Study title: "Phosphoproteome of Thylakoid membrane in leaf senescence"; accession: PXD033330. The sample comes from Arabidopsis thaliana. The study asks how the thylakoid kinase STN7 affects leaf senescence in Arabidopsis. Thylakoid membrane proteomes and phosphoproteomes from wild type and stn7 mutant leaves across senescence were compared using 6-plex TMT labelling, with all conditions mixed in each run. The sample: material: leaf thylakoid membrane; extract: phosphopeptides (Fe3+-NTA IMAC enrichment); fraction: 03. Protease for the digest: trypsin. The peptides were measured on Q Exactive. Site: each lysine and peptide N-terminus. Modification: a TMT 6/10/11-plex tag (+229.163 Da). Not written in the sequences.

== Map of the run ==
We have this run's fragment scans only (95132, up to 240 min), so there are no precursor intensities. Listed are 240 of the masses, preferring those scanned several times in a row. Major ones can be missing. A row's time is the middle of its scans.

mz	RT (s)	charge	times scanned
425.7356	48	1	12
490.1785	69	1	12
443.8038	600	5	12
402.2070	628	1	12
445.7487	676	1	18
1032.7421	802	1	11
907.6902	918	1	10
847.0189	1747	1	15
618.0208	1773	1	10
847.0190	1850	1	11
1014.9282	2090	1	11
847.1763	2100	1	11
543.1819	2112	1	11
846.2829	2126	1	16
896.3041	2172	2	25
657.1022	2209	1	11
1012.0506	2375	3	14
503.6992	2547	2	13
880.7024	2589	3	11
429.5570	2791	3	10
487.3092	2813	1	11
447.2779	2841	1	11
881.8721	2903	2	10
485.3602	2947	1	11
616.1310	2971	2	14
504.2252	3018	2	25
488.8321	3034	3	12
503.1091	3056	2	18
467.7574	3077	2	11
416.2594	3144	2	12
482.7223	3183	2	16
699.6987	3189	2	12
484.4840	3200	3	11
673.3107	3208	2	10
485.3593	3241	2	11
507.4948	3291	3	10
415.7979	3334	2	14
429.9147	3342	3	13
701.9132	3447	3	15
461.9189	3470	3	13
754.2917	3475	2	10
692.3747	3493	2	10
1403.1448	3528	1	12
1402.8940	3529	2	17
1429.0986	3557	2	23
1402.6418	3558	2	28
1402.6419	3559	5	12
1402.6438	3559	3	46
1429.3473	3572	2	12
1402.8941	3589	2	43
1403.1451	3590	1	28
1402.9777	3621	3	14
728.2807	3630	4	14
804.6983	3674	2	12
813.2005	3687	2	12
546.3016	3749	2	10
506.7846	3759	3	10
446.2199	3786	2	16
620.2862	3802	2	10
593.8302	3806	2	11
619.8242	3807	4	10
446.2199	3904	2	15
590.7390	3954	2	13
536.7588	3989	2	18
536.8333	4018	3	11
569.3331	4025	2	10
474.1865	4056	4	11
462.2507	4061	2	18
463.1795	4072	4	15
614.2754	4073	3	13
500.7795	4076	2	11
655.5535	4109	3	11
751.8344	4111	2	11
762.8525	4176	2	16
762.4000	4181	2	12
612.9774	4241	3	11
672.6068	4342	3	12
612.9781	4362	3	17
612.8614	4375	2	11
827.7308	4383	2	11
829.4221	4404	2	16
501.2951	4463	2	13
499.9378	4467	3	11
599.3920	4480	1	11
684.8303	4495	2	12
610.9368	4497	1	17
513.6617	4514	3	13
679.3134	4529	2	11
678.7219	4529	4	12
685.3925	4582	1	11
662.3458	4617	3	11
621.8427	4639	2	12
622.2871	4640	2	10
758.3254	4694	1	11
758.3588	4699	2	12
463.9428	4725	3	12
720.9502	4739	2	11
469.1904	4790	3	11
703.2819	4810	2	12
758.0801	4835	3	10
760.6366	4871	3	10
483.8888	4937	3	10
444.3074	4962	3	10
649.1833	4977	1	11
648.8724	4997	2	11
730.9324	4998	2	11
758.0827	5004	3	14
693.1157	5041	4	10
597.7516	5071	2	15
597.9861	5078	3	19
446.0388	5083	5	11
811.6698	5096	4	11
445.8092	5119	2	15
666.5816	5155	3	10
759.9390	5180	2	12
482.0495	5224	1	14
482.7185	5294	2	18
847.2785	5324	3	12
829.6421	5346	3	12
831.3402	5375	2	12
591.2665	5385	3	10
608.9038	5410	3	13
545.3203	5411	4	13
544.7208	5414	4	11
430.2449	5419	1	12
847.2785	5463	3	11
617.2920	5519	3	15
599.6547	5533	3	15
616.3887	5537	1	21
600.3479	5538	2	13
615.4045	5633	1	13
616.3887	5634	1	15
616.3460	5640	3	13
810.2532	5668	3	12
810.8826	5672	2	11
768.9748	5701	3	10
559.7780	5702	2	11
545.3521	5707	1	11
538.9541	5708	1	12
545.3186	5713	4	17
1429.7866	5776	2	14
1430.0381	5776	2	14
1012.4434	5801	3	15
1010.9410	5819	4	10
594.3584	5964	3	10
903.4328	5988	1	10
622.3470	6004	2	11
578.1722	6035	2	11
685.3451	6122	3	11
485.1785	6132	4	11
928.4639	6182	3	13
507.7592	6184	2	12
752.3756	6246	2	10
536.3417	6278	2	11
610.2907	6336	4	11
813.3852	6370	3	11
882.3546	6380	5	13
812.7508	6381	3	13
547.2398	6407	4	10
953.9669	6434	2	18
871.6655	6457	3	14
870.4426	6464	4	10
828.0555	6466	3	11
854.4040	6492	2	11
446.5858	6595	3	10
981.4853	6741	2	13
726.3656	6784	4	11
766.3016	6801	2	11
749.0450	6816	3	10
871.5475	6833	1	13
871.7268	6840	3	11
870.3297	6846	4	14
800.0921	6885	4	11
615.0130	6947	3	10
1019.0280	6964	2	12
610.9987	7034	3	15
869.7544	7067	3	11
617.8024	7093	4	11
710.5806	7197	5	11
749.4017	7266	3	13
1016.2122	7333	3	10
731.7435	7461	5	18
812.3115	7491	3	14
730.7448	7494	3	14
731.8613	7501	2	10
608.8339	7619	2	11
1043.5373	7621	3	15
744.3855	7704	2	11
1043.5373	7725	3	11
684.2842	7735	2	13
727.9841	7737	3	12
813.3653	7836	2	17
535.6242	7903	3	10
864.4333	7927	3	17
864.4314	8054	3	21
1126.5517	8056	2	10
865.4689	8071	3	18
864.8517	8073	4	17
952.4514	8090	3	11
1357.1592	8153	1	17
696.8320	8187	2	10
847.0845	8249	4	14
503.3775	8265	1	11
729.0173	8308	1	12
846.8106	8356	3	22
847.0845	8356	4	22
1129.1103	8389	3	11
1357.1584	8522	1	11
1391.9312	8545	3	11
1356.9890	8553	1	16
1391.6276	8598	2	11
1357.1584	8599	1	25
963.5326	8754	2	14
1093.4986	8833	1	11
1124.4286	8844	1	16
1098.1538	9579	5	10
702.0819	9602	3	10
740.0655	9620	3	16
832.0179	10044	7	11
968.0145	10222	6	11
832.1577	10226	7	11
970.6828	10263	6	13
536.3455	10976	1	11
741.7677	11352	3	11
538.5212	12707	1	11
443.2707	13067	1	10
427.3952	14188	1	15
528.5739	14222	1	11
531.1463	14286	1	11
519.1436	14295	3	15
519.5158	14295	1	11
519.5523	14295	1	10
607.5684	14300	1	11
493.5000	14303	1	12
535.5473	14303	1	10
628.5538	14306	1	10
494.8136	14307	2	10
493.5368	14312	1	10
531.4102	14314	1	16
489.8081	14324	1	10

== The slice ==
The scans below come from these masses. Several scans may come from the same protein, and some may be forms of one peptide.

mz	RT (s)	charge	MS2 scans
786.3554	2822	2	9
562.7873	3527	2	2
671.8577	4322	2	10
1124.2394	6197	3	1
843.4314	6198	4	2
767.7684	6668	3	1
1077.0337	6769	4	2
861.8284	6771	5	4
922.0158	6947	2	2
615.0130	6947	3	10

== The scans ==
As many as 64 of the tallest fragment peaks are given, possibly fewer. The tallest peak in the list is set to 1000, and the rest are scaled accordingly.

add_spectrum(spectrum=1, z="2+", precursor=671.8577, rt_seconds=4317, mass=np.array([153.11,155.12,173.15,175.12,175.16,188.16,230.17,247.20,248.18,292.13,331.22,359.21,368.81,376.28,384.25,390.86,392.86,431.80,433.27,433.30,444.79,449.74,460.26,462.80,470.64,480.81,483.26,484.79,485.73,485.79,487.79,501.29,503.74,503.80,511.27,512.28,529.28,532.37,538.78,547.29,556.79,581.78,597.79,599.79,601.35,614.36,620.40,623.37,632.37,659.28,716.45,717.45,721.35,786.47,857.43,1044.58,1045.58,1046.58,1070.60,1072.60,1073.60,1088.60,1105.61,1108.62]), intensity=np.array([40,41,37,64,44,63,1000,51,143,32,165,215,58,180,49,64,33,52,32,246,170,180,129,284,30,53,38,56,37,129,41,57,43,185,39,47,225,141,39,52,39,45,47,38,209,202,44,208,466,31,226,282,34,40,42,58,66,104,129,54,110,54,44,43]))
Peak assignments: 376.28 is y1 +K, 433.30 is y2 +G, 532.37 is y3 +V, 716.45 is y5 +PS, 359.21 is b1 +E, 460.26 is b2 +T, 529.28 is b3-H3PO4, 331.22 is a1, 230.17 is intact tag
Putative IDs:
- ETS(+79.97)PSVGK 95%
- ETSPS(+79.97)VGK 5%
The site of the modification is ambiguous.
From: Golgin candidate 2 (GC2, B0F9L7)

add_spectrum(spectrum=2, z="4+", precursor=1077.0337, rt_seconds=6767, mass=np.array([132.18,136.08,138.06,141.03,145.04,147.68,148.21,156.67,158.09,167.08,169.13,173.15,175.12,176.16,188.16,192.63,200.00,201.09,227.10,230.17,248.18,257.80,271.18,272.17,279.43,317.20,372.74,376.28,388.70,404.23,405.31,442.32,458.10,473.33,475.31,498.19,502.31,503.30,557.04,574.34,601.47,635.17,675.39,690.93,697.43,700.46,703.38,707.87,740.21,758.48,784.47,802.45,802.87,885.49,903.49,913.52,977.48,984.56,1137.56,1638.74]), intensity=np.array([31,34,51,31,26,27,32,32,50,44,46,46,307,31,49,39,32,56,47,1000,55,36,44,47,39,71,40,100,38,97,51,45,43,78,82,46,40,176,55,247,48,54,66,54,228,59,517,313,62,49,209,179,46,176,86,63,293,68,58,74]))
Peak assignments: 175.12 is y1 +R, 697.43 is y7, 784.47 is y8 +S, 707.87 is y13++, 977.48 is y18++, 317.20 is b1 +S, 404.23 is b2 +S, 503.30 is b3 +V, 574.34 is b4 +A, 703.38 is b5 +E, 802.45 is b6 +V, 903.49 is b7 +T, 158.09 is y1-NH3, 271.18 is y2-NH3, 885.49 is b7-H2O, 984.56 is b8-H2O, 475.31 is a3, 675.39 is a5, 201.09 is internal-AE, 227.10 is internal-EP, 136.08 is Y immonium, 230.17 is intact tag
Putative IDs:
- SSVAEVTVPSS(+79.97)PYKHEDPTEPDSREEESPALGAIR 60%
- SSVAEVTVPS(+79.97)SPYKHEDPTEPDSREEESPALGAIR 20%
- SSVAEVTVPSSPY(+79.97)KHEDPTEPDSREEESPALGAIR 10%
The site of the modification is ambiguous.
From: Brefeldin A-inhibited guanine nucleotide-exchange protein 5 (BIG5, F4IXW2)

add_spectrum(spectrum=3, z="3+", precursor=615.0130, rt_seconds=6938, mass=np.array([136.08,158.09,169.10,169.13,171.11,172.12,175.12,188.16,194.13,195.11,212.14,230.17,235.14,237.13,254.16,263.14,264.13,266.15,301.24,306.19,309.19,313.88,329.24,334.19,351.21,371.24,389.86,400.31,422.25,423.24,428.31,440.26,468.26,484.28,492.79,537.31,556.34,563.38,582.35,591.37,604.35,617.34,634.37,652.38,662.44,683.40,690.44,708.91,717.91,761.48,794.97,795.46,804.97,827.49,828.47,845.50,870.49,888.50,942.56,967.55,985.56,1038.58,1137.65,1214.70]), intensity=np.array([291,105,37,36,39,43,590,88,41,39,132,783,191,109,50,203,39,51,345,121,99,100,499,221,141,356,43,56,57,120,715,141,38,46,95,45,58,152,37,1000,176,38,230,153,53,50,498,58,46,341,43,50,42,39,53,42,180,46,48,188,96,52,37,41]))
Peak assignments: 175.12 is y1 +R, 371.24 is y3 +PV, 329.24 is b1 +V, 428.31 is b2 +V, 591.37 is b3 +Y, 690.44 is b4 +V, 761.48 is b5 +A, 556.34 is b8++ +PPR, 158.09 is y1-NH3, 440.26 is y4-H3PO4, 537.31 is y5-H3PO4, 634.37 is y6-H3PO4, 492.79 is y9-H3PO4++, 708.91 is y13-H3PO4++, 301.24 is a1, 400.31 is a2, 563.38 is a3, 662.44 is a4, 582.35 is parent-H3PO4+++, 169.10 is internal-AP, 171.11 is internal-VA, 195.11 is internal-PP, 235.14 is internal-VY-CO, 254.16 is internal-PR, 263.14 is internal-VY, 266.15 is internal-APP, 351.21 is internal-PPR, 422.25 is internal-APPR, 136.08 is Y immonium, 230.17 is intact tag
Putative IDs:
- VVYVAPPRPPS(+79.97)PVR 99%
From: Vesicle-associated protein 1-2 (PVA12, Q9SHC8)

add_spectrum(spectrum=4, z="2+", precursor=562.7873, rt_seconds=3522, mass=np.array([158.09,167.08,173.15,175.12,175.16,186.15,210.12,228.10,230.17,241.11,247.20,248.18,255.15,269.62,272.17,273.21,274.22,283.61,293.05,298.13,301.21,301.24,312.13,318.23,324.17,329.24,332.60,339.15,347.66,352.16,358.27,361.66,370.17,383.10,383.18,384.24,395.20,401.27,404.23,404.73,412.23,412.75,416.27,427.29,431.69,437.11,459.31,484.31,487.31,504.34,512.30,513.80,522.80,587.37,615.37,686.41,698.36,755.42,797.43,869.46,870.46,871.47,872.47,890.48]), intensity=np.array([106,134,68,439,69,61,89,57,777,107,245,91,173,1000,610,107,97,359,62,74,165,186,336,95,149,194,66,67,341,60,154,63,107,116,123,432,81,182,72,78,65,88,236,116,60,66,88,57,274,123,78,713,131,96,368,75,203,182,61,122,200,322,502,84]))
Peak assignments: 175.12 is y1 +R, 272.17 is y2 +P, 329.24 is b1 +V, 416.27 is b2 +S, 487.31 is b3 +A, 615.37 is b4 +Q, 686.41 is b5 +A, 158.09 is y1-NH3, 255.15 is y2-NH3, 412.23 is y4-H3PO4, 698.36 is y7-H3PO4, 755.42 is b6-H3PO4, 301.24 is a1, 459.31 is a3, 587.37 is a4, 513.80 is parent-H3PO4++, 230.17 is intact tag
Putative IDs:
- VSAQAS(+79.97)PR 99%
From: Brefeldin A-inhibited guanine nucleotide-exchange protein 5 (BIG5, F4IXW2)

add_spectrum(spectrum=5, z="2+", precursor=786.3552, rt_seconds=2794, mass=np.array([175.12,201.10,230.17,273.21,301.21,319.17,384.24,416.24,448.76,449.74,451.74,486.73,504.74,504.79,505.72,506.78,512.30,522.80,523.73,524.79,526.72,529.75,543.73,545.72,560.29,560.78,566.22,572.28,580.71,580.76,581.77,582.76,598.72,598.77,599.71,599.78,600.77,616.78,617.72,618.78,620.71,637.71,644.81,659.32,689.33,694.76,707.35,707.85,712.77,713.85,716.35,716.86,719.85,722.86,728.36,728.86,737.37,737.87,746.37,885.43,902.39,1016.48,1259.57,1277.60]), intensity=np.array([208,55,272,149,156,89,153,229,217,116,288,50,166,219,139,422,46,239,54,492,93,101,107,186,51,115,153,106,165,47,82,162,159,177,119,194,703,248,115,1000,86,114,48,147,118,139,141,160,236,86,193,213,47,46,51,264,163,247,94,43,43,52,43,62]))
Peak assignments: 175.12 is y1 +R, 319.17 is y3 +SG, 301.21 is b1 +A, 416.24 is b2 +D, 560.29 is b4 +GS, 689.33 is b5 +E, 451.74 is b7++ +GR, 572.28 is y6-H3PO4, 529.75 is y11-H3PO4++, 885.43 is b7-NH3, 273.21 is a1, 737.37 is parent-H3PO4++, 230.17 is intact tag, 737.87 is parent-H3PO4++ M+1
Putative IDs:
- ADGSEGRPSS(+79.97)SGR 70%
- ADGSEGRPS(+79.97)SSGR 25%
The site of the modification is ambiguous.
From: Brefeldin A-inhibited guanine nucleotide-exchange protein 5 (BIG5, F4IXW2)

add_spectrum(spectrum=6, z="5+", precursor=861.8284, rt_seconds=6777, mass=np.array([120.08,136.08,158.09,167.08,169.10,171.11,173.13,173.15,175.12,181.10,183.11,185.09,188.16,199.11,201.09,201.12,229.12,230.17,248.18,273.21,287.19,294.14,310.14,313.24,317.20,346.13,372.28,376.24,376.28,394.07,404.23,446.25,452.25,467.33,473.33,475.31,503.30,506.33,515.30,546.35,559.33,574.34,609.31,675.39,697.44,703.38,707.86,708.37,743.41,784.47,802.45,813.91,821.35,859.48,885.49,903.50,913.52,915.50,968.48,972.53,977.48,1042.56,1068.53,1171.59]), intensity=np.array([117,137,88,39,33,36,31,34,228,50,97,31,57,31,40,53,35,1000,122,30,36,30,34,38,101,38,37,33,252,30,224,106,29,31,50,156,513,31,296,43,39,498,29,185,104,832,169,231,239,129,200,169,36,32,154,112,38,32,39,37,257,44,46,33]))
Peak assignments: 175.12 is y1 +R, 697.44 is y7, 784.47 is y8 +S, 913.52 is y9 +E, 1042.56 is y10 +E, 1171.59 is y11 +E, 707.86 is y13++ +SR, 813.91 is y15++ +PD, 977.48 is y18++ +PTE, 317.20 is b1 +S, 404.23 is b2 +S, 503.30 is b3 +V, 574.34 is b4 +A, 703.38 is b5 +E, 802.45 is b6 +V, 903.50 is b7 +T, 158.09 is y1-NH3, 968.48 is y18-H2O++, 885.49 is b7-H2O, 376.24 is a2, 475.31 is a3, 546.35 is a4, 675.39 is a5, 167.08 is internal-PS-H2O, 169.10 is internal-PA, 171.11 is internal-VA, 173.13 is internal-VT-CO, 181.10 is internal-PT-H2O, 183.11 is internal-VT-H2O, 185.09 is internal-PS, 199.11 is internal-PT, 201.09 is internal-AE, 201.12 is internal-VT, 229.12 is internal-EV, 346.13 is internal-EES, 136.08 is Y immonium, 230.17 is intact tag, 708.37 is y13++ M+1
Putative IDs:
- SSVAEVTVPSS(+79.97)PYKHEDPTEPDSREEESPALGAIR 60%
- SSVAEVTVPS(+79.97)SPYKHEDPTEPDSREEESPALGAIR 15%
- SSVAEVTVPSSPY(+79.97)KHEDPTEPDSREEESPALGAIR 10%
The site of the modification is ambiguous.
From: Brefeldin A-inhibited guanine nucleotide-exchange protein 5 (BIG5, F4IXW2)

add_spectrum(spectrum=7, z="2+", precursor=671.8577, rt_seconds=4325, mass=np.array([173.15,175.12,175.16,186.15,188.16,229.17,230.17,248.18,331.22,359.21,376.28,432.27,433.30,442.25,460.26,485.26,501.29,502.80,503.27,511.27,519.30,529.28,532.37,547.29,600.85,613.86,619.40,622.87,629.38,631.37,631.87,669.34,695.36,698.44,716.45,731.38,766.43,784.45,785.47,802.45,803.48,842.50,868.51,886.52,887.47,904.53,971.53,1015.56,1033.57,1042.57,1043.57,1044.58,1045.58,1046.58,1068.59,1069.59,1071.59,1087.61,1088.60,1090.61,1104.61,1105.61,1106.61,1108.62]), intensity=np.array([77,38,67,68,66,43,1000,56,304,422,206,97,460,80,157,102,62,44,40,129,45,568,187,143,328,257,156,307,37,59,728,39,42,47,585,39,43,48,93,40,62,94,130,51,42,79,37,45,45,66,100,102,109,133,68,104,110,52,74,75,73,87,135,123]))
Same precursor as scan 1 and at about the same time. Recurring here: that scan's b1, b2, y1, y2, y3 and y5.
Peak assignments: 376.28 is y1 +K, 433.30 is y2 +G, 532.37 is y3 +V, 619.40 is y4 +S, 716.45 is y5 +P, 359.21 is b1 +E, 460.26 is b2 +T, 698.44 is y5-H2O, 785.47 is y6-H3PO4, 886.52 is y7-H3PO4, 442.25 is b2-H2O, 529.28 is b3-H3PO4, 331.22 is a1, 432.27 is a2, 622.87 is parent-H3PO4++, 230.17 is intact tag
Putative IDs:
- ETS(+79.97)PSVGK 98%
From: Golgin candidate 2 (GC2, B0F9L7)

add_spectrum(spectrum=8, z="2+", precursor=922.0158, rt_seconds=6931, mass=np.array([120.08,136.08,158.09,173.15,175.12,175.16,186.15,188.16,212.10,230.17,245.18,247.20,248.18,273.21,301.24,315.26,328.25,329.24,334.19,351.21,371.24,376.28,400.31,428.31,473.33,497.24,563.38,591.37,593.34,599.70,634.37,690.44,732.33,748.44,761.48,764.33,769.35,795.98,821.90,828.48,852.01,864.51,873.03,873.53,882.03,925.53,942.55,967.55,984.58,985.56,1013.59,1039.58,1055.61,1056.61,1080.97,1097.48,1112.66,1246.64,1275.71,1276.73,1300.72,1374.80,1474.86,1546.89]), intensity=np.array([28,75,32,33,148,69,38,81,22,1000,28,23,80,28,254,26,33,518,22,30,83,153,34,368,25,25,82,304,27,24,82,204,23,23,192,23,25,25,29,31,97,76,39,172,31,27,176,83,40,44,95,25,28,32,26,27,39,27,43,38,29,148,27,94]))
Same neutral mass as scan 3, in a different charge state and at about the same time. Recurring here: that scan's b1, b2, b3, b4, b5, y1 and y3.
Peak assignments: 175.12 is y1 +R, 371.24 is y3 +PV, 329.24 is b1 +V, 428.31 is b2 +V, 591.37 is b3 +Y, 690.44 is b4 +V, 761.48 is b5 +A, 158.09 is y1-NH3, 634.37 is y6-H3PO4, 984.58 is y9-H3PO4, 1055.61 is y10-H3PO4, 1374.80 is b11-H3PO4, 301.24 is a1, 400.31 is a2, 563.38 is a3, 873.03 is parent-H3PO4++, 351.21 is internal-PPR, 136.08 is Y immonium, 230.17 is intact tag, 1056.61 is y10-H3PO4 M+1
Putative IDs:
- VVYVAPPRPPS(+79.97)PVR 99%
From: Vesicle-associated protein 1-2 (PVA12, Q9SHC8)

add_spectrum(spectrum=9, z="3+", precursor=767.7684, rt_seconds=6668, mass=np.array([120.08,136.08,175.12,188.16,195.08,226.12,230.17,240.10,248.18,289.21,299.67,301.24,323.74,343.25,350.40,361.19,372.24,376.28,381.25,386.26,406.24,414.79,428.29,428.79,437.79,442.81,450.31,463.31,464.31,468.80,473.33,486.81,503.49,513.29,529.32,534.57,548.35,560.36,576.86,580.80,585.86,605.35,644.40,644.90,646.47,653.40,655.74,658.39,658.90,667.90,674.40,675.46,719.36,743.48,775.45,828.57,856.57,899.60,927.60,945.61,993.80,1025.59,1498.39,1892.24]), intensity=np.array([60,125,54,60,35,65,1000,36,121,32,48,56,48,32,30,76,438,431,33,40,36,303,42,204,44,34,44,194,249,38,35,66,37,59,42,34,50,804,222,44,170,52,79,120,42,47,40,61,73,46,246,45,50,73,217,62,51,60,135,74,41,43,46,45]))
Peak assignments: 376.28 is y1 +K, 463.31 is y2 +S, 560.36 is y3 +P, 674.40 is y4 +N, 775.45 is y5 +T, 1025.59 is b5, 513.29 is b5++, 743.48 is b3-H3PO4, 372.24 is b3-H3PO4++, 856.57 is b4-H3PO4, 428.79 is b4-H3PO4++, 927.60 is b5-H3PO4, 464.31 is b5-H3PO4++, 548.35 is b7-H3PO4++, 576.86 is b8-H3PO4++, 658.39 is b9-H3PO4++, 289.21 is a1, 646.47 is a2, 226.12 is internal-PAG, 136.08 is Y immonium, 230.17 is intact tag, 658.90 is b9-H3PO4++ M+1
Putative IDs:
- SKS(+79.97)IAPAGYLTNPSK 90%
- S(+79.97)KSIAPAGYLTNPSK 10%
The site of the modification is ambiguous.
From: NAD kinase 2, chloroplastic (NADK2, Q9C5W3)

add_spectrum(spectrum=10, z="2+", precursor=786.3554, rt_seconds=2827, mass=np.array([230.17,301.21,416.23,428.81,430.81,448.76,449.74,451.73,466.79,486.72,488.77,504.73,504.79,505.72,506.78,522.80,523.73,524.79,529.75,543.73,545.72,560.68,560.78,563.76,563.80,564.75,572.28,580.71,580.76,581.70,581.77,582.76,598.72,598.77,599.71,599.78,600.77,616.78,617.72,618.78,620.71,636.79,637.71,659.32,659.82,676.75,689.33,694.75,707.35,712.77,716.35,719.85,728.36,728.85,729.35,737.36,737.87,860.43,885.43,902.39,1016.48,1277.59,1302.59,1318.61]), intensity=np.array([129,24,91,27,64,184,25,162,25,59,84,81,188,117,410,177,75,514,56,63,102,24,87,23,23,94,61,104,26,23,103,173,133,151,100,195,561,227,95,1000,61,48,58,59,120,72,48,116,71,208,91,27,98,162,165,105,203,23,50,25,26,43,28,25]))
Peak assignments: 301.21 is b1 +A, 416.23 is b2 +D, 689.33 is b5 +GSE, 451.73 is b7++ +GR, 572.28 is y6-H3PO4, 529.75 is y11-H3PO4++, 885.43 is b7-NH3, 737.36 is parent-H3PO4++, 230.17 is intact tag
Putative IDs:
- ADGSEGRPSS(+79.97)SGR 35%
- ADGSEGRPSSS(+79.97)GR 30%
- ADGSEGRPS(+79.97)SSGR 20%
The site of the modification is ambiguous.
From: Brefeldin A-inhibited guanine nucleotide-exchange protein 5 (BIG5, F4IXW2)

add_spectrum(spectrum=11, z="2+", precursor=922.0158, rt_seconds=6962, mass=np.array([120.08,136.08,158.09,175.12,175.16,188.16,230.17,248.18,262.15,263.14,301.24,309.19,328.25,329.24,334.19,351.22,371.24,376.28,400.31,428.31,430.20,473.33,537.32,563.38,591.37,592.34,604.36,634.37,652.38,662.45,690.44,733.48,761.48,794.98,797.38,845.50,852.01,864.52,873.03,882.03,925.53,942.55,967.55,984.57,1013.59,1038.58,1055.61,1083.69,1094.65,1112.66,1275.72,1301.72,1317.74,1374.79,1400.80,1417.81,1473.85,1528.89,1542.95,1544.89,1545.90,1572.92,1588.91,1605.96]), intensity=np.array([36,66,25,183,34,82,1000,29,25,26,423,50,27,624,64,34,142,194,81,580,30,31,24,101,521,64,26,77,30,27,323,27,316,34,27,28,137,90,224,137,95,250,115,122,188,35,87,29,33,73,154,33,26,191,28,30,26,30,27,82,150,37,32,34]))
Same precursor as scan 8. The peaks in common include scan 8's b1, b2, b3, b4, b5, y1 and y3.
Peak assignments: 175.12 is y1 +R, 371.24 is y3 +PV, 329.24 is b1 +V, 428.31 is b2 +V, 591.37 is b3 +Y, 690.44 is b4 +V, 761.48 is b5 +A, 158.09 is y1-NH3, 537.32 is y5-H3PO4, 634.37 is y6-H3PO4, 984.57 is y9-H3PO4, 1055.61 is y10-H3PO4, 1317.74 is y12-H3PO4, 1094.65 is b8-NH3, 301.24 is a1, 400.31 is a2, 563.38 is a3, 662.45 is a4, 733.48 is a5, 873.03 is parent-H3PO4++, 263.14 is internal-VY, 351.22 is internal-PPR, 136.08 is Y immonium, 230.17 is intact tag
Putative IDs:
- VVYVAPPRPPS(+79.97)PVR 99%
From: Vesicle-associated protein 1-2 (PVA12, Q9SHC8)

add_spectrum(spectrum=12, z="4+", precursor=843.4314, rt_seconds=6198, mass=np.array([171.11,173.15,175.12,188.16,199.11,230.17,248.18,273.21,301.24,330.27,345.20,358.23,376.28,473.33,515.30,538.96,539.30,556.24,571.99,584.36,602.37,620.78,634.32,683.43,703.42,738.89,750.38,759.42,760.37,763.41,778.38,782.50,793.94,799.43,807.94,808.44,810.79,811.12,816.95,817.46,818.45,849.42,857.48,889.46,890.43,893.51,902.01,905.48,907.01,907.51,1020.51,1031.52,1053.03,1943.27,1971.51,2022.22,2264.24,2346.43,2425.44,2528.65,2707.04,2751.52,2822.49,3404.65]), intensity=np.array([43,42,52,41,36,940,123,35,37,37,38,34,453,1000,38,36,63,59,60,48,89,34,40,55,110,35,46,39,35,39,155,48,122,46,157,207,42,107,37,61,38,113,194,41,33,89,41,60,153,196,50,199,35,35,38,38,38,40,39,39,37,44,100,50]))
Peak assignments: 376.28 is y1 +K, 473.33 is y2 +P, 602.37 is y3 +E, 703.42 is y4 +T, 818.45 is y5 +D, 905.48 is y6 +S, 1020.51 is y7 +D, 634.32 is b4, 778.38 is b6 +GS, 849.42 is b7 +A, 584.36 is y3-H2O, 760.37 is b6-H2O, 1031.52 is b9-H3PO4, 807.94 is b12-H3PO4++, 857.48 is b13-H3PO4++, 907.01 is b14-H3PO4++, 750.38 is a6, 171.11 is internal-PT-CO, 199.11 is internal-PT, 556.24 is internal-PTNQD, 683.43 is internal-PEKV, 782.50 is internal-PEKVV, 230.17 is intact tag, 808.44 is b12-H3PO4++ M+1, 907.51 is b14-H3PO4++ M+1
Putative IDs:
- TSESGSALS(+79.97)PEKVVPTNQDSDTEPK 99%
From: Neurofilament protein-like protein (At3g05900, F4J9K9)

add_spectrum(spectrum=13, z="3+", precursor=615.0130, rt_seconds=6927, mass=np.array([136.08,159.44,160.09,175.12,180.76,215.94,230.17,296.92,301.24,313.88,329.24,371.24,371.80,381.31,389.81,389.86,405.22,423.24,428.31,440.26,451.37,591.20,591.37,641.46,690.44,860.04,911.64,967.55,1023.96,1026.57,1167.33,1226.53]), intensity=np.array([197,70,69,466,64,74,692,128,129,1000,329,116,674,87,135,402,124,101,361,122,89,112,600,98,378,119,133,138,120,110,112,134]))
The same precursor as scan 3 and at about the same time. Shared peaks include scan 3's b1, b2, b3, b4, y1 and y3.
Peak assignments: 175.12 is y1 +R, 371.24 is y3 +PV, 329.24 is b1 +V, 428.31 is b2 +V, 591.37 is b3 +Y, 690.44 is b4 +V, 440.26 is y4-H3PO4, 301.24 is a1, 136.08 is Y immonium, 230.17 is intact tag
Putative IDs:
- VVYVAPPRPPS(+79.97)PVR 99%
From: Vesicle-associated protein 1-2 (PVA12, Q9SHC8)

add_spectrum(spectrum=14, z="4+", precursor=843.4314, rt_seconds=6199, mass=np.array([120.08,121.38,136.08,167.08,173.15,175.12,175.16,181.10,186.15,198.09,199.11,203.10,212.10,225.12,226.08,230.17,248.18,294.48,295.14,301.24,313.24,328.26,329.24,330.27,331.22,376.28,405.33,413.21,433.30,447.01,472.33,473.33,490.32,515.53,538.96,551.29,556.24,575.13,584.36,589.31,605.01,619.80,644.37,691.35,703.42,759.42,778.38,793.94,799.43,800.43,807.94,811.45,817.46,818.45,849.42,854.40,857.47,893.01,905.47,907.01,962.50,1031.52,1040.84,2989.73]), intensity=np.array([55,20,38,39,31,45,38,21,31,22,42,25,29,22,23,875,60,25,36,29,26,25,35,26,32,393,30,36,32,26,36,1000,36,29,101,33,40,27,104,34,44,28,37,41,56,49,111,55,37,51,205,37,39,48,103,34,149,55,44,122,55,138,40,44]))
The same precursor as scan 12 and at about the same time. Recurring here: scan 12's b6, b7, y1, y2, y4, y5 and y6.
Peak assignments: 376.28 is y1 +K, 473.33 is y2 +P, 703.42 is y4 +TE, 818.45 is y5 +D, 905.47 is y6 +S, 331.22 is b1 +T, 691.35 is b5, 778.38 is b6 +S, 849.42 is b7 +A, 962.50 is b8 +L, 584.36 is y3-H2O, 800.43 is y5-H2O, 1031.52 is b9-H3PO4, 807.94 is b12-H3PO4++, 857.47 is b13-H3PO4++, 907.01 is b14-H3PO4++, 181.10 is internal-PT-H2O, 199.11 is internal-PT, 556.24 is internal-PTNQD, 230.17 is intact tag
Putative IDs:
- TSESGSALS(+79.97)PEKVVPTNQDSDTEPK 99%
From: Neurofilament protein-like protein (At3g05900, F4J9K9)

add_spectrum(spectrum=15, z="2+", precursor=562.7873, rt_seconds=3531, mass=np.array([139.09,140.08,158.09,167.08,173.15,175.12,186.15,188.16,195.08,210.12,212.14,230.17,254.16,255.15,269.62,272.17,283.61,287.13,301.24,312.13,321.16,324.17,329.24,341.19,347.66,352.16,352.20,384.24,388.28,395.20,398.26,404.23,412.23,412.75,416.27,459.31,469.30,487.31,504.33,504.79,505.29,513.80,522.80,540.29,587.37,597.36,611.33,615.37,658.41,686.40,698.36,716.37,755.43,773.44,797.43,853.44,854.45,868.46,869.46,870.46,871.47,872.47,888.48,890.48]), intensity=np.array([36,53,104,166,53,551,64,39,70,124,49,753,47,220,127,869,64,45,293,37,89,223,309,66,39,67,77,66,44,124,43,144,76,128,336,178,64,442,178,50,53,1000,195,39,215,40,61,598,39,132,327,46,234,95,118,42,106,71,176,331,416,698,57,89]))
The same precursor as scan 4 and at about the same time. Recurring here: scan 4's b1, b2, b3, b4, b5, y1 and y2.
Peak assignments: 175.12 is y1 +R, 272.17 is y2 +P, 329.24 is b1 +V, 416.27 is b2 +S, 487.31 is b3 +A, 615.37 is b4 +Q, 686.40 is b5 +A, 158.09 is y1-NH3, 254.16 is y2-H2O, 255.15 is y2-NH3, 341.19 is y3-H3PO4, 412.23 is y4-H3PO4, 540.29 is y5-H3PO4, 611.33 is y6-H3PO4, 698.36 is y7-H3PO4, 398.26 is b2-H2O, 469.30 is b3-H2O, 597.36 is b4-H2O, 755.43 is b6-H3PO4, 301.24 is a1, 388.28 is a2, 459.31 is a3, 587.37 is a4, 658.41 is a5, 513.80 is parent-H3PO4++, 287.13 is internal-SAQ, 230.17 is intact tag
Putative IDs:
- VSAQAS(+79.97)PR 99%
From: Brefeldin A-inhibited guanine nucleotide-exchange protein 5 (BIG5, F4IXW2)

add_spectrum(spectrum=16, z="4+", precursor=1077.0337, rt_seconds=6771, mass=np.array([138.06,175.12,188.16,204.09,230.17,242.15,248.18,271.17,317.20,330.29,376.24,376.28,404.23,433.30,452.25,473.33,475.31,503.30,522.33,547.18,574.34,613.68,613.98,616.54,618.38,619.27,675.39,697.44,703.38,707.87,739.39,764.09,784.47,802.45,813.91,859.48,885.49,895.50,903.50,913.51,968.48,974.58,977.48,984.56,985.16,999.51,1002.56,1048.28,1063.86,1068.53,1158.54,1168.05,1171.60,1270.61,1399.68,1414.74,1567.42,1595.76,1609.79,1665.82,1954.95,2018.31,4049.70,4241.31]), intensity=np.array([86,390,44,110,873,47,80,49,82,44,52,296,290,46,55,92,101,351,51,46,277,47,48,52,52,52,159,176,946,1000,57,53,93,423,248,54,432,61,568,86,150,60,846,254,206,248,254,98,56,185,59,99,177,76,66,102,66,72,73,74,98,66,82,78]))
Peak assignments: 175.12 is y1 +R, 697.44 is y7, 784.47 is y8 +S, 913.51 is y9 +E, 1171.60 is y11 +EE, 1414.74 is y13 +SR, 707.87 is y13++, 813.91 is y15++ +PD, 977.48 is y18++ +PTE, 1168.05 is y21++ +HED, 317.20 is b1 +S, 404.23 is b2 +S, 503.30 is b3 +V, 574.34 is b4 +A, 703.38 is b5 +E, 802.45 is b6 +V, 903.50 is b7 +T, 1002.56 is b8 +V, 271.17 is y2-NH3, 895.50 is y9-H2O, 1609.79 is y15-NH3, 968.48 is y18-H2O++, 885.49 is b7-H2O, 984.56 is b8-H2O, 1595.76 is b13-H2O, 376.24 is a2, 475.31 is a3, 675.39 is a5, 974.58 is a8, 242.15 is internal-ALG, 618.38 is internal-PYK, 739.39 is internal-KHED, 999.51 is internal-PYKHED, 230.17 is intact tag
Putative IDs:
- SSVAEVTVPSS(+79.97)PYKHEDPTEPDSREEESPALGAIR 75%
- SSVAEVTVPS(+79.97)SPYKHEDPTEPDSREEESPALGAIR 20%
The site of the modification is ambiguous.
From: Brefeldin A-inhibited guanine nucleotide-exchange protein 5 (BIG5, F4IXW2)

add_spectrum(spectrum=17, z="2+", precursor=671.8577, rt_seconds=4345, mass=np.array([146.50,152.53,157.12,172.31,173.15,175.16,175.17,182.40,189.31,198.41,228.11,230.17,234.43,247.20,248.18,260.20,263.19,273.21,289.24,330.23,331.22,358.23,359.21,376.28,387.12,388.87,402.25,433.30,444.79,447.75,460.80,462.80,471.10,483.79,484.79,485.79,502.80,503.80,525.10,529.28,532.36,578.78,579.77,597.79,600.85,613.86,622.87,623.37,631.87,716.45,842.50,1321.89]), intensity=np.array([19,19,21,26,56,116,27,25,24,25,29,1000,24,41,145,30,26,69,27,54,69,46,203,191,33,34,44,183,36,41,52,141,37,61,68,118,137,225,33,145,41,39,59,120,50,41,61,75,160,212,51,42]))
The same precursor as scan 1 and at about the same time. Recurring here: that scan's b1, y1, y2, y3 and y5.
Peak assignments: 376.28 is y1 +K, 433.30 is y2 +G, 532.36 is y3 +V, 716.45 is y5 +PS, 359.21 is b1 +E, 529.28 is b3-H3PO4, 331.22 is a1, 622.87 is parent-H3PO4++, 230.17 is intact tag, 623.37 is parent-H3PO4++ M+1
Putative IDs:
- ETS(+79.97)PSVGK 85%
- ET(+79.97)SPSVGK 15%
The site of the modification is ambiguous.
From: Golgin candidate 2 (GC2, B0F9L7)

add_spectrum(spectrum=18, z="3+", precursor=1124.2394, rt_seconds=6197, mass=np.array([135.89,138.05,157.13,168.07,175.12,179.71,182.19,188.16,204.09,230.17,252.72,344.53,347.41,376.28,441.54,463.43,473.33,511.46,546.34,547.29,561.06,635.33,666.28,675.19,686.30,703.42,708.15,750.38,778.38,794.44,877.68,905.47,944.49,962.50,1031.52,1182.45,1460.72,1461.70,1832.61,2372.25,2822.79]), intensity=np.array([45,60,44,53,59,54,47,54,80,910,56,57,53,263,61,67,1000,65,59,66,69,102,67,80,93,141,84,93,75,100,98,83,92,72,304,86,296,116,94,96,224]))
The same neutral mass as scan 12, at another charge and at about the same time. Shared peaks include scan 12's b6, y1, y2, y4 and y6.
Peak assignments: 376.28 is y1 +K, 473.33 is y2 +P, 703.42 is y4 +TE, 905.47 is y6 +SD, 1460.72 is y11, 547.29 is b3 +TSE, 778.38 is b6 +SGS, 962.50 is b8 +AL, 944.49 is b8-H2O, 1031.52 is b9-H3PO4, 750.38 is a6, 230.17 is intact tag
Putative IDs:
- TSESGSALS(+79.97)PEKVVPTNQDSDTEPK 85%
From: Neurofilament protein-like protein (At3g05900, F4J9K9)

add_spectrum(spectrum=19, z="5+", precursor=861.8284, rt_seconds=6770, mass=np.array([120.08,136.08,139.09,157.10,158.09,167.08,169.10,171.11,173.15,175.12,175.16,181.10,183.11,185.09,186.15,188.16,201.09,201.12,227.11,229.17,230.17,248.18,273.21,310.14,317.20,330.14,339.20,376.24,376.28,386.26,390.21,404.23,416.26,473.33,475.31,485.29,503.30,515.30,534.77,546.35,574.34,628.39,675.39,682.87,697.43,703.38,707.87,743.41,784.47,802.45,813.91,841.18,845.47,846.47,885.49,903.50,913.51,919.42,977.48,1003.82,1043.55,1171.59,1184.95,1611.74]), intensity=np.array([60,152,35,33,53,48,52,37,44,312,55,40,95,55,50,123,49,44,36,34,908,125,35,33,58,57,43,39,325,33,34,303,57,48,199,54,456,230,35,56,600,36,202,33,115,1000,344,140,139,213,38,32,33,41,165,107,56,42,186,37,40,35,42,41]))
Peak assignments: 175.12 is y1 +R, 416.26 is y4 +GAI, 697.43 is y7 +PAL, 784.47 is y8 +S, 913.51 is y9 +E, 1171.59 is y11 +EE, 707.87 is y13++ +SR, 813.91 is y15++ +PD, 977.48 is y18++ +PTE, 317.20 is b1 +S, 404.23 is b2 +S, 503.30 is b3 +V, 574.34 is b4 +A, 703.38 is b5 +E, 802.45 is b6 +V, 903.50 is b7 +T, 158.09 is y1-NH3, 485.29 is b3-H2O, 885.49 is b7-H2O, 376.24 is a2, 475.31 is a3, 546.35 is a4, 675.39 is a5, 157.10 is internal-PS-CO, 167.08 is internal-PS-H2O, 169.10 is internal-PA, 171.11 is internal-VA, 183.11 is internal-VT-H2O, 185.09 is internal-PS, 201.09 is internal-AE, 201.12 is internal-VT, 339.20 is internal-PALG, 136.08 is Y immonium, 230.17 is intact tag
Putative IDs:
- SSVAEVTVPSS(+79.97)PYKHEDPTEPDSREEESPALGAIR 55%
- SSVAEVTVPS(+79.97)SPYKHEDPTEPDSREEESPALGAIR 15%
- SSVAEVTVPSSPY(+79.97)KHEDPTEPDSREEESPALGAIR 15%
The site of the modification is ambiguous.
From: Brefeldin A-inhibited guanine nucleotide-exchange protein 5 (BIG5, F4IXW2)

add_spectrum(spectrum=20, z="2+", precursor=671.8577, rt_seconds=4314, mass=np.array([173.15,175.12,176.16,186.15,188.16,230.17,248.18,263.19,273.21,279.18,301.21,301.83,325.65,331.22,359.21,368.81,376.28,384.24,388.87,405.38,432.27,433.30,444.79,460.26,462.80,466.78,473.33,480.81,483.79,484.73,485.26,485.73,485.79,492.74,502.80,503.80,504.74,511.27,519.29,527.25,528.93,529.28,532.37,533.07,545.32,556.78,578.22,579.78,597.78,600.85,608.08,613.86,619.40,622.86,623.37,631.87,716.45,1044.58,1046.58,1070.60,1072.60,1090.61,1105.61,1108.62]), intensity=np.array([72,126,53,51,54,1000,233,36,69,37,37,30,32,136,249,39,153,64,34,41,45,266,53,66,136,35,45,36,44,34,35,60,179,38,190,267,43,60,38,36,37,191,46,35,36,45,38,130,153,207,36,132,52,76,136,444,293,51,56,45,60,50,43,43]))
The same precursor as scan 1 and at about the same time. Shared peaks include that scan's b1, b2, y1, y2, y3 and y5.
Peak assignments: 376.28 is y1 +K, 433.30 is y2 +G, 532.37 is y3 +V, 619.40 is y4 +S, 716.45 is y5 +P, 359.21 is b1 +E, 460.26 is b2 +T, 529.28 is b3-H3PO4, 331.22 is a1, 432.27 is a2, 622.86 is parent-H3PO4++, 230.17 is intact tag
Putative IDs:
- ETS(+79.97)PSVGK 98%
From: Golgin candidate 2 (GC2, B0F9L7)

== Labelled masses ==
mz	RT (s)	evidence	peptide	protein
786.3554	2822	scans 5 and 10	ADGSEGRPSS(+79.97)SGR (site uncertain)	BIG5
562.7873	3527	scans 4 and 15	VSAQAS(+79.97)PR	BIG5
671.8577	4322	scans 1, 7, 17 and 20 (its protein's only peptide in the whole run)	ETS(+79.97)PSVGK	GC2 (rests on one peptide)
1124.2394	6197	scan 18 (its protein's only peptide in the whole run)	TSESGSALS(+79.97)PEKVVPTNQDSDTEPK	Neurofilament protein-like protein (F4J9K9) (rests on one peptide)
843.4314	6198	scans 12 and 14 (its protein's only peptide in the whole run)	TSESGSALS(+79.97)PEKVVPTNQDSDTEPK	Neurofilament protein-like protein (F4J9K9) (rests on one peptide)
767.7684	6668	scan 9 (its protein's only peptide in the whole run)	SKS(+79.97)IAPAGYLTNPSK (site uncertain)	NADK2 (rests on one peptide)
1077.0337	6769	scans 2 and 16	SSVAEVTVPSS(+79.97)PYKHEDPTEPDSREEESPALGAIR (site uncertain)	BIG5
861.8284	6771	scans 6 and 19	SSVAEVTVPSS(+79.97)PYKHEDPTEPDSREEESPALGAIR (site uncertain)	BIG5
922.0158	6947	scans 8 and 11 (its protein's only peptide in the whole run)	VVYVAPPRPPS(+79.97)PVR	PVA12 (rests on one peptide)
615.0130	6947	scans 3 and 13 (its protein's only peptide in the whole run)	VVYVAPPRPPS(+79.97)PVR	PVA12 (rests on one peptide)

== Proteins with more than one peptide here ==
- Scans 2, 4, 5, 6, 10, 15, 16 and 19: 3 peptides of Brefeldin A-inhibited guanine nucleotide-exchange protein 5 (BIG5, F4IXW2). These scans cover residues 1434-1441, 1457-1469 and 1504-1538 of its 1739 residues.